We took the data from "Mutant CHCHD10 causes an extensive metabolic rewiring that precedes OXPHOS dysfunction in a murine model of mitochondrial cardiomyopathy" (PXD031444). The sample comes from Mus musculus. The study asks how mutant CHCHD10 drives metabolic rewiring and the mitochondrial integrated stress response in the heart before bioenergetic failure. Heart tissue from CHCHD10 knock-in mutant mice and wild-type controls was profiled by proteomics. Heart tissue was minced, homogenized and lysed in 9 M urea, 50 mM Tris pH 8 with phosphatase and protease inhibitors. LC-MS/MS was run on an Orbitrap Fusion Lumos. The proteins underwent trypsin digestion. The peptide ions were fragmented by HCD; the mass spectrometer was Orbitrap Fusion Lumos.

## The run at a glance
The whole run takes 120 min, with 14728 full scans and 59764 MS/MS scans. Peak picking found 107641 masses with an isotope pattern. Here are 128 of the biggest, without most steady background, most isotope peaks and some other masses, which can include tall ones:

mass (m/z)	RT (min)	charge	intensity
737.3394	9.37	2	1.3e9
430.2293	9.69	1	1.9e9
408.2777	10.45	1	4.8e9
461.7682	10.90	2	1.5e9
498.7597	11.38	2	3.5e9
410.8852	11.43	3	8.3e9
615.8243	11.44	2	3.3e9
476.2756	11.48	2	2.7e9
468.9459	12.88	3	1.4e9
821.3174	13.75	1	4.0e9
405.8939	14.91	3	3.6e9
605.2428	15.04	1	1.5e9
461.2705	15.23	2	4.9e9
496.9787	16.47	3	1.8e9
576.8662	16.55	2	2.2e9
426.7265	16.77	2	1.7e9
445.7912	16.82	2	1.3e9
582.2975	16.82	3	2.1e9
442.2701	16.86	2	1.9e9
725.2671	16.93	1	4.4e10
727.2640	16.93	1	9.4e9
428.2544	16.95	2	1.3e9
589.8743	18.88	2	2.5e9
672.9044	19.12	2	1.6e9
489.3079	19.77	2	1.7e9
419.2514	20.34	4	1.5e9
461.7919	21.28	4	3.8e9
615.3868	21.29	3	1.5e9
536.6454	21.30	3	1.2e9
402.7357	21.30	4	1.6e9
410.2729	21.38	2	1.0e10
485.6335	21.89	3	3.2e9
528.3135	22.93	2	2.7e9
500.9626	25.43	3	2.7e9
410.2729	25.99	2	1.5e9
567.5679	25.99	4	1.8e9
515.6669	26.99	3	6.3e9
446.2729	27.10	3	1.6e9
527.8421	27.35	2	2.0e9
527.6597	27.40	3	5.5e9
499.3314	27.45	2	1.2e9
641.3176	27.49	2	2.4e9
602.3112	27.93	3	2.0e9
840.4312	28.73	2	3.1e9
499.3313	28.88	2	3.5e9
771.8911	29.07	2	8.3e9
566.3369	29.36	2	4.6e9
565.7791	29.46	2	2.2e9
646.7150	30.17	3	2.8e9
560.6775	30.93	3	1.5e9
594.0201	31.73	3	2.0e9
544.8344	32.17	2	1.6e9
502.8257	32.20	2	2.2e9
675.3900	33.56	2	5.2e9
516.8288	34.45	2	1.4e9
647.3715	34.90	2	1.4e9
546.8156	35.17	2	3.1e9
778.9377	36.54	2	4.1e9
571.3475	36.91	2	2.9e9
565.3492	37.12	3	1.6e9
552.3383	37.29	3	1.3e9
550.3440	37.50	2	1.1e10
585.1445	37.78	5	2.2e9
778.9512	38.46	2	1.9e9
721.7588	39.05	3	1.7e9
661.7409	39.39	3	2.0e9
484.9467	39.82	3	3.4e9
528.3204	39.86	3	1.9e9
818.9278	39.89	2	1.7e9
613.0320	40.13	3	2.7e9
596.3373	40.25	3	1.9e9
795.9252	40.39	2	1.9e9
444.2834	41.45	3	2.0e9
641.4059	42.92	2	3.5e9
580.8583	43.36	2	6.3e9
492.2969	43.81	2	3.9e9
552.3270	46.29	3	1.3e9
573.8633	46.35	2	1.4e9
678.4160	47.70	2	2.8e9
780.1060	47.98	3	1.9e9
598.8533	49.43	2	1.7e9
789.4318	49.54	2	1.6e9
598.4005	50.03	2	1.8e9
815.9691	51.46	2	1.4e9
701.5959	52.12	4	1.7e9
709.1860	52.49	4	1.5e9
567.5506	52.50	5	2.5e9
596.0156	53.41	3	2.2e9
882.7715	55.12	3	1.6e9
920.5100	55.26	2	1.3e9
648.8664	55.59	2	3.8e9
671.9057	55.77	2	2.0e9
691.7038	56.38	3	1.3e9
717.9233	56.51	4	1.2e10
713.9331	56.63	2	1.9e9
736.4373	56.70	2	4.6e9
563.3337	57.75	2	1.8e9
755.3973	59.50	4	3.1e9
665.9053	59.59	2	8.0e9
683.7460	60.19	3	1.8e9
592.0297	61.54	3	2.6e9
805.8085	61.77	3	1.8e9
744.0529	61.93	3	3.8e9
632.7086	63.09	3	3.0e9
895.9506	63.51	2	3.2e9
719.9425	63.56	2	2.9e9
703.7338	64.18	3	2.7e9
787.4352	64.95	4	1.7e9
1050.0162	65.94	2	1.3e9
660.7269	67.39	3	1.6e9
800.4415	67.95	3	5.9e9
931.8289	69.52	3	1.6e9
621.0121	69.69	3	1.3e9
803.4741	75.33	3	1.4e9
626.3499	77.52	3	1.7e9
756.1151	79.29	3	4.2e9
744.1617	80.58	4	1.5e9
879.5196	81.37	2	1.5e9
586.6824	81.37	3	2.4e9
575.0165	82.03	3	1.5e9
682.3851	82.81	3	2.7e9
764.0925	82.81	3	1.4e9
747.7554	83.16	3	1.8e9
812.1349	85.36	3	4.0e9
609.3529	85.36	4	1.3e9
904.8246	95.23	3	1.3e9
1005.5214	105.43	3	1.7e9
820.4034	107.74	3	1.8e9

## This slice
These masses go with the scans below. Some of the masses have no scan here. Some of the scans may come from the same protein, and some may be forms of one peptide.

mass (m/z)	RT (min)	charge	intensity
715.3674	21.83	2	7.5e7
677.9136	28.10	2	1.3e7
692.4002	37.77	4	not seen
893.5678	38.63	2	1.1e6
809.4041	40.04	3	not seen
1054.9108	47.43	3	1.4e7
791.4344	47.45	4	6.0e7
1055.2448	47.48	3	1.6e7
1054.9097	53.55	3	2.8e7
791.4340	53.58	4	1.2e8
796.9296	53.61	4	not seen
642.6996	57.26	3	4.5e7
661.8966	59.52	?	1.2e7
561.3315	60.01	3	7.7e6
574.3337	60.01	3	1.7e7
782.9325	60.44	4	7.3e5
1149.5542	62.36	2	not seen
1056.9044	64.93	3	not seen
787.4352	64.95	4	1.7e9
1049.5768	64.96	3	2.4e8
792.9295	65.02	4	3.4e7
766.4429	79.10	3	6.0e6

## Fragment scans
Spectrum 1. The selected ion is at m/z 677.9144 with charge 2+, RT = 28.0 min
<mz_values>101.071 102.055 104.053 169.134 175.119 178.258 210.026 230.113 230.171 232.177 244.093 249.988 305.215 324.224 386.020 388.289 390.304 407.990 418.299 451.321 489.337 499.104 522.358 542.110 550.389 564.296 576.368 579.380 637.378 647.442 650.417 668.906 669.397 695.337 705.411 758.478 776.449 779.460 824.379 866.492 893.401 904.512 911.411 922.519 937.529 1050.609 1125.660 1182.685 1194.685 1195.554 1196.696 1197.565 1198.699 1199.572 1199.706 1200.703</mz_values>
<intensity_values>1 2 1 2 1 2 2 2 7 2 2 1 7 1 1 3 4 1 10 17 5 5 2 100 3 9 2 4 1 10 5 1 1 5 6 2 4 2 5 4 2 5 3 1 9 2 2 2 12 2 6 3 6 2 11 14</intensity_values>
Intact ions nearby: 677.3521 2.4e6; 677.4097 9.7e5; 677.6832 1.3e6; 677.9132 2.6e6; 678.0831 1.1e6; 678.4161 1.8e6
Putative peptide: (tmtpro)-IASEAQK(tmtpro) - likely, 75% / (tmtpro)-LASEAQK(tmtpro) - long shot, 20%
I/L variants: identical fragment masses.
Protein: Myosin-6 (Myh6, Q02566) (or a close relative)
Fragment matches, taking the likeliest candidate: immonium Q (101.071) | immonium E (102.055) | intact tag (305.215) | a1 (390.304) | b1 (418.299) | y1 (451.321) | b2 (489.337) | b3 (576.368) | y2 (579.380) | y3 (650.417) | precursor-H2O++ (668.906) | precursor-NH3++ (669.397) | b4 (705.411) | b5 (776.449) | y4 (779.460) | y5 (866.492) | b6 (904.512) | y6 (937.529)

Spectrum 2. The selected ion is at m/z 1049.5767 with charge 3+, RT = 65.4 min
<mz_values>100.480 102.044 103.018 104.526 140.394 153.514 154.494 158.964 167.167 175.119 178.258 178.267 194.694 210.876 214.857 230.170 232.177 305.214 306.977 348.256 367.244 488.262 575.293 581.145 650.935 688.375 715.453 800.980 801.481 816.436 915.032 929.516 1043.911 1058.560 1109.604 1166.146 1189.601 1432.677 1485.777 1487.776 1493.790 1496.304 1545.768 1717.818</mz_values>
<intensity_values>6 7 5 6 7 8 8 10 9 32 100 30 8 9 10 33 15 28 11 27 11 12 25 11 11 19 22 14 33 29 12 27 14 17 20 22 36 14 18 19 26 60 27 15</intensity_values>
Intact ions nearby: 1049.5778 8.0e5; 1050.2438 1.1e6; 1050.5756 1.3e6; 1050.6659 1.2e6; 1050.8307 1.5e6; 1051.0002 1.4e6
Putative peptide: (tmtpro)-K(tmtpro)K(tmtpro)MEGDLNEMEIQLSQANR - near certain, 99%
Protein: Myosin-6 (Myh6, Q02566)
Fragment matches: y1 (175.119) | intact tag (305.214) | y4 (488.262) | y5 (575.293) | b3++ (650.935) | y6 (688.375) | b4++ (715.453) | b6++ (801.481) | y7 (816.436) | y8 (929.516) | y9 (1058.560) | b11++ (1109.604) | b12++ (1166.146) | y10 (1189.601) | y12 (1432.677) | y13 (1545.768) | y15 (1717.818)

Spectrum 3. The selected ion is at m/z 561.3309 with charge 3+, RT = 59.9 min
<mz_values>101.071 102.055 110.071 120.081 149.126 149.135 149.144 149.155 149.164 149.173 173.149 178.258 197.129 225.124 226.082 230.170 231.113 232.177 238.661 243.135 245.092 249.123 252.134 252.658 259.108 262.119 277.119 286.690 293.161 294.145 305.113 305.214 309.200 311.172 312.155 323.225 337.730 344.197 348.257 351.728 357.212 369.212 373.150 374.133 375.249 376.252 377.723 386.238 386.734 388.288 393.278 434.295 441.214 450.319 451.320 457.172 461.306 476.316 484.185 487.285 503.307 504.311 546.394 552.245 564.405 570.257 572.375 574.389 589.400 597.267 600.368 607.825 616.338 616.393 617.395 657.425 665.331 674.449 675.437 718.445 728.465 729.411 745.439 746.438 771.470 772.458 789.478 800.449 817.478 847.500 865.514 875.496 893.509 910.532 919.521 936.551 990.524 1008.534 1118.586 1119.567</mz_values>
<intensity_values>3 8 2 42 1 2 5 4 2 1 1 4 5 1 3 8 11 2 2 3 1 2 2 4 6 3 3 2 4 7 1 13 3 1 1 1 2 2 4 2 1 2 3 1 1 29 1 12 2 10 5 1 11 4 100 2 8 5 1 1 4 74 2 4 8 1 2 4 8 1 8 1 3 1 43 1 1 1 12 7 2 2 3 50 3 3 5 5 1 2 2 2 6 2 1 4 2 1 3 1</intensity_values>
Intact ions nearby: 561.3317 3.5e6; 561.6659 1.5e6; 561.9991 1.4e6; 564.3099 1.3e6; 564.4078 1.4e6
Putative peptide: (tmtpro)-AQLEFN(-nh3)QIK(tmtpro) - likely, 65% / (tmtpro)-AQLEFNQ(-nh3)IK(tmtpro) - long shot, 10%
Localization is not certain.
Protein: Myosin-6 (Myh6, Q02566) (or a close relative), if the peptide is right
Fragment matches, taking the likeliest candidate: immonium Q (101.071) | immonium E (102.055) | immonium F (120.081) | internal LE-H2O (225.124) | internal N(-nh3)Q (226.082) | internal LE (243.135) | internal FN(-nh3) (245.092) | internal EF-CO (249.123) | internal EF-H2O (259.108) | internal EF (277.119) | intact tag (305.214) | a1 (348.257) | internal FN(-nh3)Q (373.150) | internal EFN(-nh3) (374.133) | b1 (376.252) | y4-NH3++ (386.734) | y1-NH3 (434.295) | y1 (451.320) | a2 (476.316) | b2-NH3 (487.285) | b2 (504.311) | y2-H2O (546.394) | y2 (564.405) | a3 (589.400) | b3-NH3 (600.368) | b3 (617.395) | y3-H2O (674.449) | y3-NH3 (675.437) | a4 (718.445) | b4-NH3 (729.411) | b4 (746.438) | y4-H2O (771.470) | y4-NH3 (772.458) | y4 (789.478) | a5 (865.514) | b5-H2O (875.496) | b5 (893.509) | y5-NH3 (919.521) | y5 (936.551) | b6 (990.524) | b7 (1118.586)

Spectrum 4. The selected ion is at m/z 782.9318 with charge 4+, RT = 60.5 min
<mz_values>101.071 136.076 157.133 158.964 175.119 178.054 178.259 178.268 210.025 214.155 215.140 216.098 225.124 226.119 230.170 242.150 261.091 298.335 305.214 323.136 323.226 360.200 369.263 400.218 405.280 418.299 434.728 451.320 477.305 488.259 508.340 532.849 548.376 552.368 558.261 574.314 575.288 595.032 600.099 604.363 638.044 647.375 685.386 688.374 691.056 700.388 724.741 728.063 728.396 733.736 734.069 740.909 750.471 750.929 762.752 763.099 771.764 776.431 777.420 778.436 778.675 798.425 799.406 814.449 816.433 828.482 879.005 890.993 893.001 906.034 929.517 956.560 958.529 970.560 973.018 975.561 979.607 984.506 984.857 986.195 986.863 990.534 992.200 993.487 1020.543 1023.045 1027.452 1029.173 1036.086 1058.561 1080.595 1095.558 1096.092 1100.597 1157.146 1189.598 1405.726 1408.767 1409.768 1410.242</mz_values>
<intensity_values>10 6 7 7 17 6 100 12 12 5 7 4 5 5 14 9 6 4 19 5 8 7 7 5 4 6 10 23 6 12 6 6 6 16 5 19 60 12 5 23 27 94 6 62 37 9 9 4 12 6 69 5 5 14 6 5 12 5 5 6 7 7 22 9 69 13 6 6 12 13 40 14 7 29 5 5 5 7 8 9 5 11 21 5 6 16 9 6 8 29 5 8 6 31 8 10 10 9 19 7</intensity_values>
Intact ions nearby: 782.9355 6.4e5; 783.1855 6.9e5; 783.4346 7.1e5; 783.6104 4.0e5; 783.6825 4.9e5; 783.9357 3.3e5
Relative to scan 2, this peptide measures about 18.01 Da lighter. The peaks in common include that scan's y1, y4, y5, y6, y7, y8, y9 and y10. Shifted by that mass, divided by the ion's charge: scan 2's b11++ to 1100.597, b12++ to 1157.146.
Putative peptide: (tmtpro)-K(tmtpro)K(tmtpro)MEGD(-h2o)LNEMEIQLSQANR - toss-up, 50% / (tmtpro)-K(tmtpro)K(tmtpro)ME(-h2o)GDLNEMEIQLSQANR - long shot, 30%
Localization is not certain.
Protein: Myosin-6 (Myh6, Q02566)
Fragment matches, taking the likeliest candidate: immonium Q (101.071) | y1 (175.119) | internal IQ-CO (214.155) | internal SQ (216.098) | internal IQ (242.150) | internal ME (261.091) | intact tag (305.214) | y3 (360.200) | b1++ (369.263) | internal LSQA (400.218) | b4+++ (477.305) | y4 (488.259) | y5-NH3 (558.261) | y5 (575.288) | b8+++ (604.363) | b9+++ (647.375) | y6 (688.374) | b10+++ (691.056) | b11+++ (734.069) | b12+++ (771.764) | precursor-H2O++++ (778.436) | precursor-NH3++++ (778.675) | y7-H2O (798.425) | y7-NH3 (799.406) | b13+++ (814.449) | y7 (816.433) | b8++ (906.034) | y8 (929.517) | b9++ (970.560) | b10++ (1036.086) | y9 (1058.561) | b11++ (1100.597) | b12++ (1157.146) | y10 (1189.598)

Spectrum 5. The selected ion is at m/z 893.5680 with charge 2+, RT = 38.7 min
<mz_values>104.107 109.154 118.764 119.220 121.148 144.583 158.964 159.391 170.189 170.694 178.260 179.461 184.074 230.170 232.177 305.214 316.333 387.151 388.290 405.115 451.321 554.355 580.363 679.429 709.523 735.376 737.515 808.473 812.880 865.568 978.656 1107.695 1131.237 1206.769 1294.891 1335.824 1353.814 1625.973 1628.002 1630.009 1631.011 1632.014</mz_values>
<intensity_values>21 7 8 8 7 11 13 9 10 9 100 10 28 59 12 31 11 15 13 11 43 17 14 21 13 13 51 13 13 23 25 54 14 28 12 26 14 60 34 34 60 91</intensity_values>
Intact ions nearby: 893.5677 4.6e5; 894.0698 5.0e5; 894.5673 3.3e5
Putative peptide: (tmtpro)-K(tmtpro)QLEVEK(tmtpro) - near certain, 99%
Protein: Myosin-6 (Myh6, Q02566)
Fragment matches: intact tag (305.214) | y1 (451.321) | b4++ (554.355) | y2 (580.363) | y3 (679.429) | a1 (709.523) | b1 (737.515) | y4 (808.473) | b2 (865.568) | b3 (978.656) | b4 (1107.695) | b5 (1206.769) | b6 (1335.824)

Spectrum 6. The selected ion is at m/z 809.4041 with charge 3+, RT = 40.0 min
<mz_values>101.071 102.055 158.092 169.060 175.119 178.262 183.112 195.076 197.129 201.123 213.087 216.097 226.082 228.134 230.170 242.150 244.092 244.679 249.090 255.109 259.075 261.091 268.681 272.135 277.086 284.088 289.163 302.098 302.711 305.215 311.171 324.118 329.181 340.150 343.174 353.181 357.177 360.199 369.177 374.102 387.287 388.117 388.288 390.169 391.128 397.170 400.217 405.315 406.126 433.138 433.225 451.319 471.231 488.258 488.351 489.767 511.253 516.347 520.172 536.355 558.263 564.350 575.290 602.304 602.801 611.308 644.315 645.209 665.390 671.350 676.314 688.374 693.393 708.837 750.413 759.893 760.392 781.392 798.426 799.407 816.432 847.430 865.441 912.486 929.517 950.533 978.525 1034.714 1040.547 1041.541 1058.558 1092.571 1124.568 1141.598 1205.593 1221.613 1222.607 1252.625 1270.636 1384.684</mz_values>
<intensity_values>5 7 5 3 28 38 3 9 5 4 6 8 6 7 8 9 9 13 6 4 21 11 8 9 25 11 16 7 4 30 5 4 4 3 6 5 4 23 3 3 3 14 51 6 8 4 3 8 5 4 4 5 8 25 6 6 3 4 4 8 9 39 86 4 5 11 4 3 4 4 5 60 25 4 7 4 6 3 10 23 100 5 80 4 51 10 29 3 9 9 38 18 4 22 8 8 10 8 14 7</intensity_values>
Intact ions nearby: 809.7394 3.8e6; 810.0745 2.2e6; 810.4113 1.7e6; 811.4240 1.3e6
Compared with scan 2, the neutral mass is about 720.52 Da lighter. Recurring here: that scan's y1, y4, y5, y6, y7, y8 and y9.
Putative peptide: K(tmtpro)MEGDLNEM(ox)EIQLSQANR - near certain, 99%
Protein: Myosin-6 (Myh6, Q02566)
Fragment matches: immonium Q (101.071) | immonium E (102.055) | y1-NH3 (158.092) | y1 (175.119) | internal LS-H2O (183.112) | internal LS (201.123) | internal SQ (216.097) | internal NE-H2O (226.082) | internal LN (228.134) | internal IQ (242.150) | internal NE (244.092) | internal EM(ox)-CO (249.090) | internal EM(ox)-H2O (259.075) | internal ME (261.091) | y2-NH3 (272.135) | internal EM(ox) (277.086) | internal EGD-H2O (284.088) | y2 (289.163) | internal EGD (302.098) | intact tag (305.215) | internal QLS-H2O (311.171) | internal QLS (329.181) | y3-NH3 (343.174) | internal LNE (357.177) | y3 (360.199) | internal EM(ox)E-H2O (388.117) | internal M(ox)EI (390.169) | internal NEM(ox) (391.128) | internal LSQA (400.217) | a1 (405.315) | internal EM(ox)E (406.126) | internal MEGD (433.138) | b5++ (433.225) | y4-NH3 (471.231) | y4 (488.258) | b6++ (489.767) | internal NEM(ox)E (520.172) | a2 (536.355) | y5-NH3 (558.263) | b2 (564.350) | y5 (575.290) | b8-H2O++ (602.304) | b8-NH3++ (602.801) | b8++ (611.308) | y6-NH3 (671.350) | b9-NH3++ (676.314) | y6 (688.374) | b3 (693.393) | b4 (750.413) | y13++ (781.392) | y7-H2O (798.426) | y7-NH3 (799.407) | y7 (816.432) | b5-H2O (847.430) | b5 (865.441) | y8-NH3 (912.486) | y8 (929.517) | a6 (950.533) | b6 (978.525) | y9-H2O (1040.547) | y9-NH3 (1041.541) | y9 (1058.558) | b7 (1092.571) | y10-CH4SO (1141.598) | y10 (1205.593) | b8 (1221.613) | b8 isotope (1222.607) | y11-CH4SO (1270.636) | y12-CH4SO (1384.684)

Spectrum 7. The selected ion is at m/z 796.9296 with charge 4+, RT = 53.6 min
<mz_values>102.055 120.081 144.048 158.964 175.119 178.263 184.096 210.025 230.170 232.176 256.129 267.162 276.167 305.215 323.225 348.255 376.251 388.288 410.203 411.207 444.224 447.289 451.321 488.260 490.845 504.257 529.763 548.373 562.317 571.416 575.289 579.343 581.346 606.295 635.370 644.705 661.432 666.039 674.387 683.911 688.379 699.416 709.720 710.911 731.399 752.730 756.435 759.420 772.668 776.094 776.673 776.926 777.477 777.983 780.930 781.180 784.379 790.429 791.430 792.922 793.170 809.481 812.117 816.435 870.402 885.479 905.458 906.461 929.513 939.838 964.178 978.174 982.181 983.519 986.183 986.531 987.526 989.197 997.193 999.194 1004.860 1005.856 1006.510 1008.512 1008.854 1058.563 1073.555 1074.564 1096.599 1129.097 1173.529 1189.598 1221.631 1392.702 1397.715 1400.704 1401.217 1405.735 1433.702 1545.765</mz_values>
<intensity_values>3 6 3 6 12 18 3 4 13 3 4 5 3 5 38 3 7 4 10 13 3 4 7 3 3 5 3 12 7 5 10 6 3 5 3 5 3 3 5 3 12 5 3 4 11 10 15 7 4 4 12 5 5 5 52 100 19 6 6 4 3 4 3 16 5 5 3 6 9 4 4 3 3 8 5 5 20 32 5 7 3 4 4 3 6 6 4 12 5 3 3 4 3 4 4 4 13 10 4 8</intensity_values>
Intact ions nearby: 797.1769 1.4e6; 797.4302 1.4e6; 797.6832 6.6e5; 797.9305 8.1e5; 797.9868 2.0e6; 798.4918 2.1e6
Relative to scan 2, this peptide measures about 37.98 Da heavier. Recurring here: that scan's y1, y4, y5, y6, y7, y8, y9 and y10.
Putative peptide: (tmtpro)-K(tmtpro)K(tmtpro)M(ox)EGDLNEMEIQLSQANR plus a sodium ion in place of a proton (+21.982 Da), site not determined - very likely, 85%
Protein: Myosin-6 (Myh6, Q02566)
Fragment matches: immonium E (102.055) | y1 (175.119) | intact tag (305.215) | y4 (488.260) | y5 (575.289) | b9+++ (666.039) | y6 (688.379) | b10+++ (709.720) | b11+++ (752.730) | precursor-CH4SO++++ (780.930) | precursor-CH4SO++++ isotope (781.180) | y13++ (784.379) | b12+++ (790.429) | b6++ (809.481) | y7 (816.435) | y15++ (870.402) | y8 (929.513) | y9 (1058.563) | y10 (1189.598)

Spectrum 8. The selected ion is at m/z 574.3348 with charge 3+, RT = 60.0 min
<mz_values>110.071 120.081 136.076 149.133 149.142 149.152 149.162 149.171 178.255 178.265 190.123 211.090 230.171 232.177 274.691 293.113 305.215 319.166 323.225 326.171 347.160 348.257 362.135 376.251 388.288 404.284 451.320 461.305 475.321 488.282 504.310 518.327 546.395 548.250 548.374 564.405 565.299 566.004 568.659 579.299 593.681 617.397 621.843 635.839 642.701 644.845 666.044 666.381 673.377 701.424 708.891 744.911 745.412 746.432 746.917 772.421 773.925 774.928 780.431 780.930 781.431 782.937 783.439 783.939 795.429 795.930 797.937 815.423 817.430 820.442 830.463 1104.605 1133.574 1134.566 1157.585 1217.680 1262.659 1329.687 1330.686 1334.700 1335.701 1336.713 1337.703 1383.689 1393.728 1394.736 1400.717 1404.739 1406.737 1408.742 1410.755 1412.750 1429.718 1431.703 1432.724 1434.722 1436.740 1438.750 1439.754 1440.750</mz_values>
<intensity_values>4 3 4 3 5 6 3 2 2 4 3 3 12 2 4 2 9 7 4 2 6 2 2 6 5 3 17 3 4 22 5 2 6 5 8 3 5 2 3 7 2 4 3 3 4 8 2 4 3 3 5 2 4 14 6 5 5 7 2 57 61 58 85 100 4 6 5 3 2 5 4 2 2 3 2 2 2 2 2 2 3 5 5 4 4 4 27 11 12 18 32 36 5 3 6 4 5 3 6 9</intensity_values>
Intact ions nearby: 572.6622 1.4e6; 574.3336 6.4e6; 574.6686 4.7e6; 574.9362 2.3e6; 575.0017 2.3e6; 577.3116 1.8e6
Putative peptide: not identified

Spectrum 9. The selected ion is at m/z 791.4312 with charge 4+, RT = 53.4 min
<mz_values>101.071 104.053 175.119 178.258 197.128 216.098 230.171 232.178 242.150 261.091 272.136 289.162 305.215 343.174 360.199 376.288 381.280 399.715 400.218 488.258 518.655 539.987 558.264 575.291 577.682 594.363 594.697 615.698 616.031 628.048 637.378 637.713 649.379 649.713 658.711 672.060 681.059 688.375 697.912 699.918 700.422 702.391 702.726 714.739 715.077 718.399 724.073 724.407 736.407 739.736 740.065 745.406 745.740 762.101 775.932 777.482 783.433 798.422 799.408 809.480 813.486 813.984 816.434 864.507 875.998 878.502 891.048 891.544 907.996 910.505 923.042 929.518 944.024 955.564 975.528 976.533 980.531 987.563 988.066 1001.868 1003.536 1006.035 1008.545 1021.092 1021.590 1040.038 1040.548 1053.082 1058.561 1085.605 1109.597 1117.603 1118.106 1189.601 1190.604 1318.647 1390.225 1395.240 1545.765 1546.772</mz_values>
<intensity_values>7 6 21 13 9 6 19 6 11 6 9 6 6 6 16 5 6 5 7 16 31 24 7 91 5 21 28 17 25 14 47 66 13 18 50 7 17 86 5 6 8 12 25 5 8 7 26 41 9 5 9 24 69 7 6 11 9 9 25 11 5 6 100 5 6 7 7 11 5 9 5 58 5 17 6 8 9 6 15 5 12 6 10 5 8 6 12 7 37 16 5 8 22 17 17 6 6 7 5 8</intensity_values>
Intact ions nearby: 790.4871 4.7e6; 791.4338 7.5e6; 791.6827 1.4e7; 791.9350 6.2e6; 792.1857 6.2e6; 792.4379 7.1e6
Against scan 2, this peptide measures about 15.99 Da heavier. The peaks in common include scan 2's y4, y5, y6, y7, y8, y9, y10 and y13. Moved by the same mass, divided by the ion's charge: that scan's b6++ to 809.480, b11++ to 1117.603.
Putative peptide: (tmtpro)-K(tmtpro)K(tmtpro)M(ox)EGDLNEMEIQLSQANR - near certain, 99%
Protein: Myosin-6 (Myh6, Q02566)
Fragment matches: immonium Q (101.071) | immonium M (104.053) | y1 (175.119) | internal SQ (216.098) | internal IQ (242.150) | internal EM (261.091) | y2-NH3 (272.136) | y2 (289.162) | intact tag (305.215) | y3-NH3 (343.174) | y3 (360.199) | y7-H2O++ (399.715) | internal LSQA (400.218) | y4 (488.258) | b6+++ (539.987) | y5-NH3 (558.264) | y5 (575.291) | b7+++ (577.682) | b8+++ (615.698) | b8+++ isotope (616.031) | b9+++ (658.711) | y6 (688.375) | b10+++ (702.391) | b10+++ isotope (702.726) | b11+++ (745.406) | y7-H2O (798.422) | y7-NH3 (799.408) | b6++ (809.480) | y7 (816.434) | b8++ (923.042) | y8 (929.518) | b9++ (987.563) | y9-H2O (1040.548) | b10++ (1053.082) | y9 (1058.561) | b11++ (1117.603) | y10 (1189.601) | y10 isotope (1190.604) | y11 (1318.647) | y13 (1545.765) | y13 isotope (1546.772)

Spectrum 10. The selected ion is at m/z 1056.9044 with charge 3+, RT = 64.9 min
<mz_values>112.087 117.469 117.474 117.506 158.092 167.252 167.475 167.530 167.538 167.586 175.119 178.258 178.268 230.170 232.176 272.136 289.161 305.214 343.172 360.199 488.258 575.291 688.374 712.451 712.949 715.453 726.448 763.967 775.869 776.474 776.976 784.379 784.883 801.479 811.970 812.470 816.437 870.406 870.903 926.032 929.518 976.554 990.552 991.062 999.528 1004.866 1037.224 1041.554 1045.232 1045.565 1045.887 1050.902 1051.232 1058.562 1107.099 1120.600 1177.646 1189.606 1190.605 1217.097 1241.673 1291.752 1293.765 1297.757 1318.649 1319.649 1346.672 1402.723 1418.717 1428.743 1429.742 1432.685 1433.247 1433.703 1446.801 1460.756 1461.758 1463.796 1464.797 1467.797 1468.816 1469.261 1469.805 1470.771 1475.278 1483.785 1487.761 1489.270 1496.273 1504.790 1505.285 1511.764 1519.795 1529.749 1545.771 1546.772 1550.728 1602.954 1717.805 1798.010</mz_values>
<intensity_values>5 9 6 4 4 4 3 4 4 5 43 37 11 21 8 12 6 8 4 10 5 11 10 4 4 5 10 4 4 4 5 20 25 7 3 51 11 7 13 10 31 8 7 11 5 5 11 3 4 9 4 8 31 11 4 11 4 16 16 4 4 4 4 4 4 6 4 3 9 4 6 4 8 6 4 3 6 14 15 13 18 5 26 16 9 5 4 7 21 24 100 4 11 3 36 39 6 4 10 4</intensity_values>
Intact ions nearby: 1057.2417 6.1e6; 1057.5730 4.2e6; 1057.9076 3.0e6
Compared with scan 7, this peptide measures about 16.00 Da lighter. Recurring here: scan 7's y1, y4, y5, y6, y7, y8, y9 and y10.
Putative peptide: (tmtpro)-K(tmtpro)K(tmtpro)MEGDLNEMEIQLSQANR with a sodium ion in place of a proton (+21.982 Da) (unlocalised) - very likely, 90%
Protein: Myosin-6 (Myh6, Q02566)
Fragment matches: immonium R-NH3 (112.087) | y1-NH3 (158.092) | y1 (175.119) | y2-NH3 (272.136) | y2 (289.161) | intact tag (305.214) | y3-NH3 (343.172) | y3 (360.199) | y4 (488.258) | y5 (575.291) | y6 (688.374) | b4++ (726.448) | b6++ (812.470) | y7 (816.437) | b8++ (926.032) | y8 (929.518) | b9++ (990.552) | b9++ isotope (991.062) | precursor-H2O+++ (1050.902) | precursor-NH3+++ (1051.232) | y9 (1058.562) | b11++ (1120.600) | y10 (1189.606) | y10 isotope (1190.605) | y11 (1318.649) | y11 isotope (1319.649) | y12 (1432.685) | b18-NH3++ (1489.270) | y13 (1545.771) | y13 isotope (1546.772) | y15 (1717.805)

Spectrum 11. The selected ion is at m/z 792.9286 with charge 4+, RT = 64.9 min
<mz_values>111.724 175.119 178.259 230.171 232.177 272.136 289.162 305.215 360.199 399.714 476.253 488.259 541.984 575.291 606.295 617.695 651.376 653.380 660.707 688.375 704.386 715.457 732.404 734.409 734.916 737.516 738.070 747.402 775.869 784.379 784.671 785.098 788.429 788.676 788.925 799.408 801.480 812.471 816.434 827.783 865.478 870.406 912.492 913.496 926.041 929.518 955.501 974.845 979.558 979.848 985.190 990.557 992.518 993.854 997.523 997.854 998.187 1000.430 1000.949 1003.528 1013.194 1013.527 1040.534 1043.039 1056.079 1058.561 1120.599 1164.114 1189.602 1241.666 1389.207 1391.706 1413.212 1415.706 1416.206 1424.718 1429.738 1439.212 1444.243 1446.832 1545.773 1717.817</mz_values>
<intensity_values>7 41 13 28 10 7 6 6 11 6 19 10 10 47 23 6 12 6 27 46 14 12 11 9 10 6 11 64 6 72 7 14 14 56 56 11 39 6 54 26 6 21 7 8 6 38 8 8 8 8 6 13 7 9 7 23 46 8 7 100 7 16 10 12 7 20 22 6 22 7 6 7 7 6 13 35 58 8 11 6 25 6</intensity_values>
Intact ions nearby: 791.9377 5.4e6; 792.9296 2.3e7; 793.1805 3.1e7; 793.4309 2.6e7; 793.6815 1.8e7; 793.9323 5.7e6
The same neutral mass as scan 10, in a different charge state and at about the same time. A modification may sit on another residue here, which would move the fragments between the two sites. Recurring here: that scan's y4, y5, y6, y7, y8, y9, y10 and y13.
Putative peptide: (tmtpro)-K(tmtpro)K(tmtpro)MEGDLNEMEIQLSQANR + a sodium ion in place of a proton (+21.982 Da) (site open) - very likely, 90%
Protein: Myosin-6 (Myh6, Q02566)
Fragment matches: y1 (175.119) | y2-NH3 (272.136) | y2 (289.162) | intact tag (305.215) | y3 (360.199) | y7-H2O++ (399.714) | y4 (488.259) | b6+++ (541.984) | y5 (575.291) | b8+++ (617.695) | b9+++ (660.707) | y6 (688.375) | b10+++ (704.386) | b4++ (715.457) | b1 (737.516) | b11+++ (747.402) | b12+++ (785.098) | precursor-H2O++++ (788.429) | precursor-NH3++++ (788.676) | precursor-NH3++++ isotope (788.925) | y7-NH3 (799.408) | b6++ (812.471) | y7 (816.434) | b13+++ (827.783) | b14+++ (865.478) | y15++ (870.406) | y8-NH3 (912.492) | b8++ (926.041) | y8 (929.518) | b9++ (990.557) | b10++ (1056.079) | y9 (1058.561) | b11++ (1120.599) | y10 (1189.602) | y13 (1545.773)

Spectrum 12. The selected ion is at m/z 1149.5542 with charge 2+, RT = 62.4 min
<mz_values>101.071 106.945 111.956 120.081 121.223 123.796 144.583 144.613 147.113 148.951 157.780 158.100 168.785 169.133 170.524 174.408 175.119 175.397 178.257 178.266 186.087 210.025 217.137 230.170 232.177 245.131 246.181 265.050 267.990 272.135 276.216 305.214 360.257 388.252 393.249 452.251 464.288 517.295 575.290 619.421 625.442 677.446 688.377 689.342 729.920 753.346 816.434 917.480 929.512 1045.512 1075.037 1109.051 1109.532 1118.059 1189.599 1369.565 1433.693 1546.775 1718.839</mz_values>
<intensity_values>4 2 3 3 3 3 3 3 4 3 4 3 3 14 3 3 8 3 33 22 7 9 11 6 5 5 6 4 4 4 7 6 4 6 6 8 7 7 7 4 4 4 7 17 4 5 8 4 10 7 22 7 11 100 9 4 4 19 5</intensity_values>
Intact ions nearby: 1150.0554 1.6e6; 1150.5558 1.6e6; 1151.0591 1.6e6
Against scan 6, this peptide measures about 128.10 Da lighter. Recurring here: that scan's y1, y5, y6, y7 and y8.
Putative peptide: (tmtpro)-M(ox)EGDLNEMEIQLSQANR - near certain, 99%
Protein: Myosin-6 (Myh6, Q02566)
Fragment matches: immonium Q (101.071) | y1 (175.119) | y2-NH3 (272.135) | intact tag (305.214) | b1 (452.251) | b2-CH4SO (517.295) | y5 (575.290) | y6 (688.377) | b4-CH4SO (689.342) | b4 (753.346) | y7 (816.434) | y8 (929.512) | b7-CH4SO (1045.512) | b7 (1109.532) | y10 (1189.599)

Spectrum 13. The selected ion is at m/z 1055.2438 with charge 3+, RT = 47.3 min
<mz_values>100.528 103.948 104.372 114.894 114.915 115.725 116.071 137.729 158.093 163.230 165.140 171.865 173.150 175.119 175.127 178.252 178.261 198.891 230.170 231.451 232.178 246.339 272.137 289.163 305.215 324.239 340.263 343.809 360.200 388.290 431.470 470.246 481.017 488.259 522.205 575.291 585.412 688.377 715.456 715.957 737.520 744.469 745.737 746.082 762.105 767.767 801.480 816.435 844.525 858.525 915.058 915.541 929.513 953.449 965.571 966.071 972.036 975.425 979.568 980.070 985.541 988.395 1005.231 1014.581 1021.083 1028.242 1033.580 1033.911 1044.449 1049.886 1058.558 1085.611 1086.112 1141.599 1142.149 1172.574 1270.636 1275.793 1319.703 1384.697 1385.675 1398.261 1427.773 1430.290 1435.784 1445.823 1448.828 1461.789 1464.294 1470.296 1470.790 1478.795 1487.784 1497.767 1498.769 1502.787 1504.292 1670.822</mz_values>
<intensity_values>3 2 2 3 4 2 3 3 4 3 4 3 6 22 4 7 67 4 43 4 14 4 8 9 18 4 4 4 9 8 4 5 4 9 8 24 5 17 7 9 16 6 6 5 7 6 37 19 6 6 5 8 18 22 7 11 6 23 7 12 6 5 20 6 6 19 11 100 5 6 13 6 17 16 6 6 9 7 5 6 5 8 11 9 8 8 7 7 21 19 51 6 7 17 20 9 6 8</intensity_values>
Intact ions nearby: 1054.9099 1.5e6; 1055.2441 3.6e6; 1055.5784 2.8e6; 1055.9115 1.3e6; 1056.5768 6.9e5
Putative peptide: (tmtpro)-K(tmtpro)K(tmtpro)MEGDLNEM(ox)EIQLSQANR as its M+1 isotope - near certain, 98%
Protein: Myosin-6 (Myh6, Q02566)
Fragment matches: y1-NH3 (158.093) | y1 (175.119) | y2-NH3 (272.137) | y2 (289.163) | intact tag (305.215) | y3 (360.200) | y4-H2O (470.246) | y4 (488.259) | y5 (575.291) | b2++ (585.412) | y6 (688.377) | b4++ (715.456) | b4++ isotope (715.957) | b1 (737.520) | b6++ (801.480) | y7 (816.435) | y8 (929.513) | b9++ (979.568) | b9++ isotope (980.070) | precursor-CH4SO+++ (1033.580) | precursor-CH4SO+++ isotope (1033.911) | y9 (1058.558) | y10-CH4SO (1141.599) | y11-CH4SO (1270.636) | y13-CH4SO (1497.767) | y13-CH4SO isotope (1498.769)

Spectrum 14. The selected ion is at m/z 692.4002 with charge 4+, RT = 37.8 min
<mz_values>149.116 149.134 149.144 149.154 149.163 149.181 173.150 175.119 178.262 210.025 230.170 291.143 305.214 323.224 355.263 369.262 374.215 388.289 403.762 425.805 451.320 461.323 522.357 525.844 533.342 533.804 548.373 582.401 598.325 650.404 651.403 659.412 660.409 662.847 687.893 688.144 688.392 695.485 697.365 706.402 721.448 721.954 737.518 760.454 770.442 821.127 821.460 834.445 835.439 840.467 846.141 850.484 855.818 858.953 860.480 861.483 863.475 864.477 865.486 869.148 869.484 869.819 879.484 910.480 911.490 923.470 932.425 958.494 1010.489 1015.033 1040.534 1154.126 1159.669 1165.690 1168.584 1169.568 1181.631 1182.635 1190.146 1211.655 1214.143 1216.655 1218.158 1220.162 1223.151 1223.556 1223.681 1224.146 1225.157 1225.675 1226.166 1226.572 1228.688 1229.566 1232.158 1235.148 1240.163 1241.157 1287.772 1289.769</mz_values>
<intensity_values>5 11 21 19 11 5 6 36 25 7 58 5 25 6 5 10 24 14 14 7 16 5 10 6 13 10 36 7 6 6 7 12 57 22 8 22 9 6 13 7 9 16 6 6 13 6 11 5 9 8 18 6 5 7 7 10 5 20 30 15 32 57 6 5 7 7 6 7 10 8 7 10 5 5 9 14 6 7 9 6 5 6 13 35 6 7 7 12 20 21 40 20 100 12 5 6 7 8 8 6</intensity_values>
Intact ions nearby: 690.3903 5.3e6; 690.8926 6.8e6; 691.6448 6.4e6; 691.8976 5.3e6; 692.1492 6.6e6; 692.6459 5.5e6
Putative peptide: (tmtpro)-K(tmtpro)LAEK(tmtpro)DEEMEQ(deam)AK(tmtpro) - very likely, 90%
Protein: Myosin-6 (Myh6, Q02566) (or a close relative)
Fragment matches: intact tag (305.214) | b1++ (369.262) | b2++ (425.805) | y1 (451.320) | b3++ (461.323) | y2 (522.357) | b4++ (525.844) | b6+++ (533.342) | y3 (651.403) | precursor-H2O++++ (687.893) | precursor-NH3++++ (688.144) | precursor-NH3++++ isotope (688.392) | b1 (737.518) | y9++ (858.953) | y5 (911.490) | y10++ (923.470) | y6 (1040.534) | y7 (1169.568)

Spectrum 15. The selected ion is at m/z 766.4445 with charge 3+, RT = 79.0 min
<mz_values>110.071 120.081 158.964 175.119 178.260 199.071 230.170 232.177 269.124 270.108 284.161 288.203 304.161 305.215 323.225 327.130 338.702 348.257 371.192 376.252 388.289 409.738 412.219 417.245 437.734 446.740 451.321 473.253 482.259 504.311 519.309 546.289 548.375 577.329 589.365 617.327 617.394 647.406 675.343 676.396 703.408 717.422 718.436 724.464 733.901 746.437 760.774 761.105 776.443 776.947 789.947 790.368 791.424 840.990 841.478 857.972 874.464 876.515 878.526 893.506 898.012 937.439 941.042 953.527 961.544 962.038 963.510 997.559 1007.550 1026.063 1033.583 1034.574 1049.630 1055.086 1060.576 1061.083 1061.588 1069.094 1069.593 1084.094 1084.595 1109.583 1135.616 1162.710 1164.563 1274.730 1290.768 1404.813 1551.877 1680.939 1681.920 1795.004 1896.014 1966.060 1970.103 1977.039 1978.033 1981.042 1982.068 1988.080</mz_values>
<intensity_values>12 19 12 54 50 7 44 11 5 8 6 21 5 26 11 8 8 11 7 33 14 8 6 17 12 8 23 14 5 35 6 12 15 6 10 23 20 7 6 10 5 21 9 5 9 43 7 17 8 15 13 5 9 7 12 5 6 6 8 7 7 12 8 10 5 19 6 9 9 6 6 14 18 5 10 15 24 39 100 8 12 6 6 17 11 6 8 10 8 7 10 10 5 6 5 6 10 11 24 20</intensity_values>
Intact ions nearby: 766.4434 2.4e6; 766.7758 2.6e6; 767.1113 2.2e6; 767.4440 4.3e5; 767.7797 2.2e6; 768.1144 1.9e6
Putative peptide: (tmtpro)-AQLEFNQIK(tmtpro)AEIER - near certain, 99%
Protein: Myosin-6 (Myh6, Q02566) (or a close relative)
Fragment matches: immonium F (120.081) | y1 (175.119) | y2 (304.161) | intact tag (305.215) | a1 (348.257) | internal QLE (371.192) | b1 (376.252) | y3 (417.245) | b2 (504.311) | y4 (546.289) | y5 (617.327) | b3 (617.394) | b4 (746.437) | precursor-NH3+++ (760.774) | precursor-NH3+++ isotope (761.105) | y10++ (776.443) | y10++ isotope (776.947) | b10++ (876.515) | b5 (893.506) | b11++ (941.042) | y13++ (961.544) | b6 (1007.550) | y6 (1049.630) | b7 (1135.616) | y7 (1162.710) | y8 (1290.768) | y9 (1404.813) | y10 (1551.877) | y11 (1680.939)

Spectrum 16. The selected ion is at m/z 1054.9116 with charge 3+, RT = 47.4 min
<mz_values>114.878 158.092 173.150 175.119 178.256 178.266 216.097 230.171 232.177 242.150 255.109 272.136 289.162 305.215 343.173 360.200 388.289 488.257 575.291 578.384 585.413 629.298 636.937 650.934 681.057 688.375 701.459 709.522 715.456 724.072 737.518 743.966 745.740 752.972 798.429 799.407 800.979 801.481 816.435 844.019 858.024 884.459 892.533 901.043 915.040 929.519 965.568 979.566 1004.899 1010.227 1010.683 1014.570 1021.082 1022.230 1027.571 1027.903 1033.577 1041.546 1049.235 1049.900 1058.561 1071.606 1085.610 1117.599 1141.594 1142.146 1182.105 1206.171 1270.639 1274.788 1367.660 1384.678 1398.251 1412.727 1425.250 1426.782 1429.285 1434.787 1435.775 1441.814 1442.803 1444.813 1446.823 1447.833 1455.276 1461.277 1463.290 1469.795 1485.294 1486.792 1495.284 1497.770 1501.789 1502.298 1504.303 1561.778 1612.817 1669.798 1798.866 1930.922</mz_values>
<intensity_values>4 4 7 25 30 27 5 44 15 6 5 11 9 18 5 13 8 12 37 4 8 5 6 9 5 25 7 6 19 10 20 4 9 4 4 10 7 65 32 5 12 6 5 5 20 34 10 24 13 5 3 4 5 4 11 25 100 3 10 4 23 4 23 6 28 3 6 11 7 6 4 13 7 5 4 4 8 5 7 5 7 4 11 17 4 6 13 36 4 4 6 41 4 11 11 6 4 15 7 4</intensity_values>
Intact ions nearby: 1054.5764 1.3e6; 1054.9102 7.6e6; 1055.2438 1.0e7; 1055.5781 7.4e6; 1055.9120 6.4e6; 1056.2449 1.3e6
Same neutral mass as scan 9, in a different charge state, but 6 min earlier. A modification may sit on another residue here, which would move the fragments between the two sites. Recurring here: that scan's y2, y3, y4, y5, y6, y7, y8 and y9.
Putative peptide: (tmtpro)-K(tmtpro)K(tmtpro)MEGDLNEM(ox)EIQLSQANR - near certain, 99%
Protein: Myosin-6 (Myh6, Q02566)
Fragment matches: y1-NH3 (158.092) | y1 (175.119) | y2-NH3 (272.136) | y2 (289.162) | intact tag (305.215) | y3-NH3 (343.173) | y3 (360.200) | y4 (488.257) | y5 (575.291) | b2++ (585.413) | b3++ (650.934) | y6 (688.375) | a1 (709.522) | b4++ (715.456) | b1 (737.518) | b5++ (743.966) | y7-H2O (798.429) | y7-NH3 (799.407) | b6++ (801.481) | y7 (816.435) | b7++ (858.024) | b8++ (915.040) | y8 (929.519) | b9++ (979.566) | precursor-CH4SO+++ (1033.577) | precursor-NH3+++ (1049.235) | y9 (1058.561) | b11++ (1117.599) | y10-CH4SO (1141.594) | y11-CH4SO (1270.639) | y12-CH4SO (1384.678) | y13-CH4SO (1497.770) | y13 (1561.778) | y16-CH4SO (1798.866)

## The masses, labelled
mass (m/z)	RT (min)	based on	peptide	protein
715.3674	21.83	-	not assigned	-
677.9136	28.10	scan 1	(tmtpro)-IASEAQK(tmtpro) (I or L uncertain)	Myh6 (or a close relative)
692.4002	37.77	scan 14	(tmtpro)-K(tmtpro)LAEK(tmtpro)DEEMEQ(deam)AK(tmtpro)	Myh6 (or a close relative)
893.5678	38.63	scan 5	(tmtpro)-K(tmtpro)QLEVEK(tmtpro)	Myh6
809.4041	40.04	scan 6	K(tmtpro)MEGDLNEM(ox)EIQLSQANR	Myh6
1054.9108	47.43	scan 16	(tmtpro)-K(tmtpro)K(tmtpro)MEGDLNEM(ox)EIQLSQANR	Myh6
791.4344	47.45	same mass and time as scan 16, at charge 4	(tmtpro)-K(tmtpro)K(tmtpro)MEGDLNEM(ox)EIQLSQANR	Myh6
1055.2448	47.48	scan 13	(tmtpro)-K(tmtpro)K(tmtpro)MEGDLNEM(ox)EIQLSQANR as its M+1 isotope	Myh6
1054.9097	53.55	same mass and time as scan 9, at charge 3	(tmtpro)-K(tmtpro)K(tmtpro)M(ox)EGDLNEMEIQLSQANR	Myh6
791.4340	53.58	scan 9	(tmtpro)-K(tmtpro)K(tmtpro)M(ox)EGDLNEMEIQLSQANR	Myh6
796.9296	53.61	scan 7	(tmtpro)-K(tmtpro)K(tmtpro)M(ox)EGDLNEMEIQLSQANR and a sodium ion in place of a proton (+21.982 Da), position not fixed by the fragments	Myh6
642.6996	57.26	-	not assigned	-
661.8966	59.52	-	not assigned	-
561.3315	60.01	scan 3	(tmtpro)-AQLEFN(-nh3)QIK(tmtpro) (uncertain)	Myh6 (or a close relative), if the peptide is right
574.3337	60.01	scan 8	not assigned	-
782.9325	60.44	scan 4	(tmtpro)-K(tmtpro)K(tmtpro)MEGD(-h2o)LNEMEIQLSQANR (site uncertain)	Myh6
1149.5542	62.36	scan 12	(tmtpro)-M(ox)EGDLNEMEIQLSQANR	Myh6
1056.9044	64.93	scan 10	(tmtpro)-K(tmtpro)K(tmtpro)MEGDLNEMEIQLSQANR, carrying a sodium ion in place of a proton (+21.982 Da) at an undetermined site	Myh6
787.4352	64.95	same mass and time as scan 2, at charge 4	(tmtpro)-K(tmtpro)K(tmtpro)MEGDLNEMEIQLSQANR	Myh6
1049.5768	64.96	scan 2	(tmtpro)-K(tmtpro)K(tmtpro)MEGDLNEMEIQLSQANR	Myh6
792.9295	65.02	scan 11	(tmtpro)-K(tmtpro)K(tmtpro)MEGDLNEMEIQLSQANR plus a sodium ion in place of a proton (+21.982 Da), site not determined	Myh6
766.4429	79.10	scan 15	(tmtpro)-AQLEFNQIK(tmtpro)AEIER	Myh6 (or a close relative)

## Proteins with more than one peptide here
- Scans 1, 2, 4, 5, 6, 7, 9, 10, 11, 12, 13, 14, 15 and 16: 7 peptides of Myosin-6 (Myh6, Q02566). These scans cover residues 1533-1539, 1563-1589 and 1618-1643 of its 1938 residues. 3 of the peptides could also come from a close relative. Scan 3 may belong here too.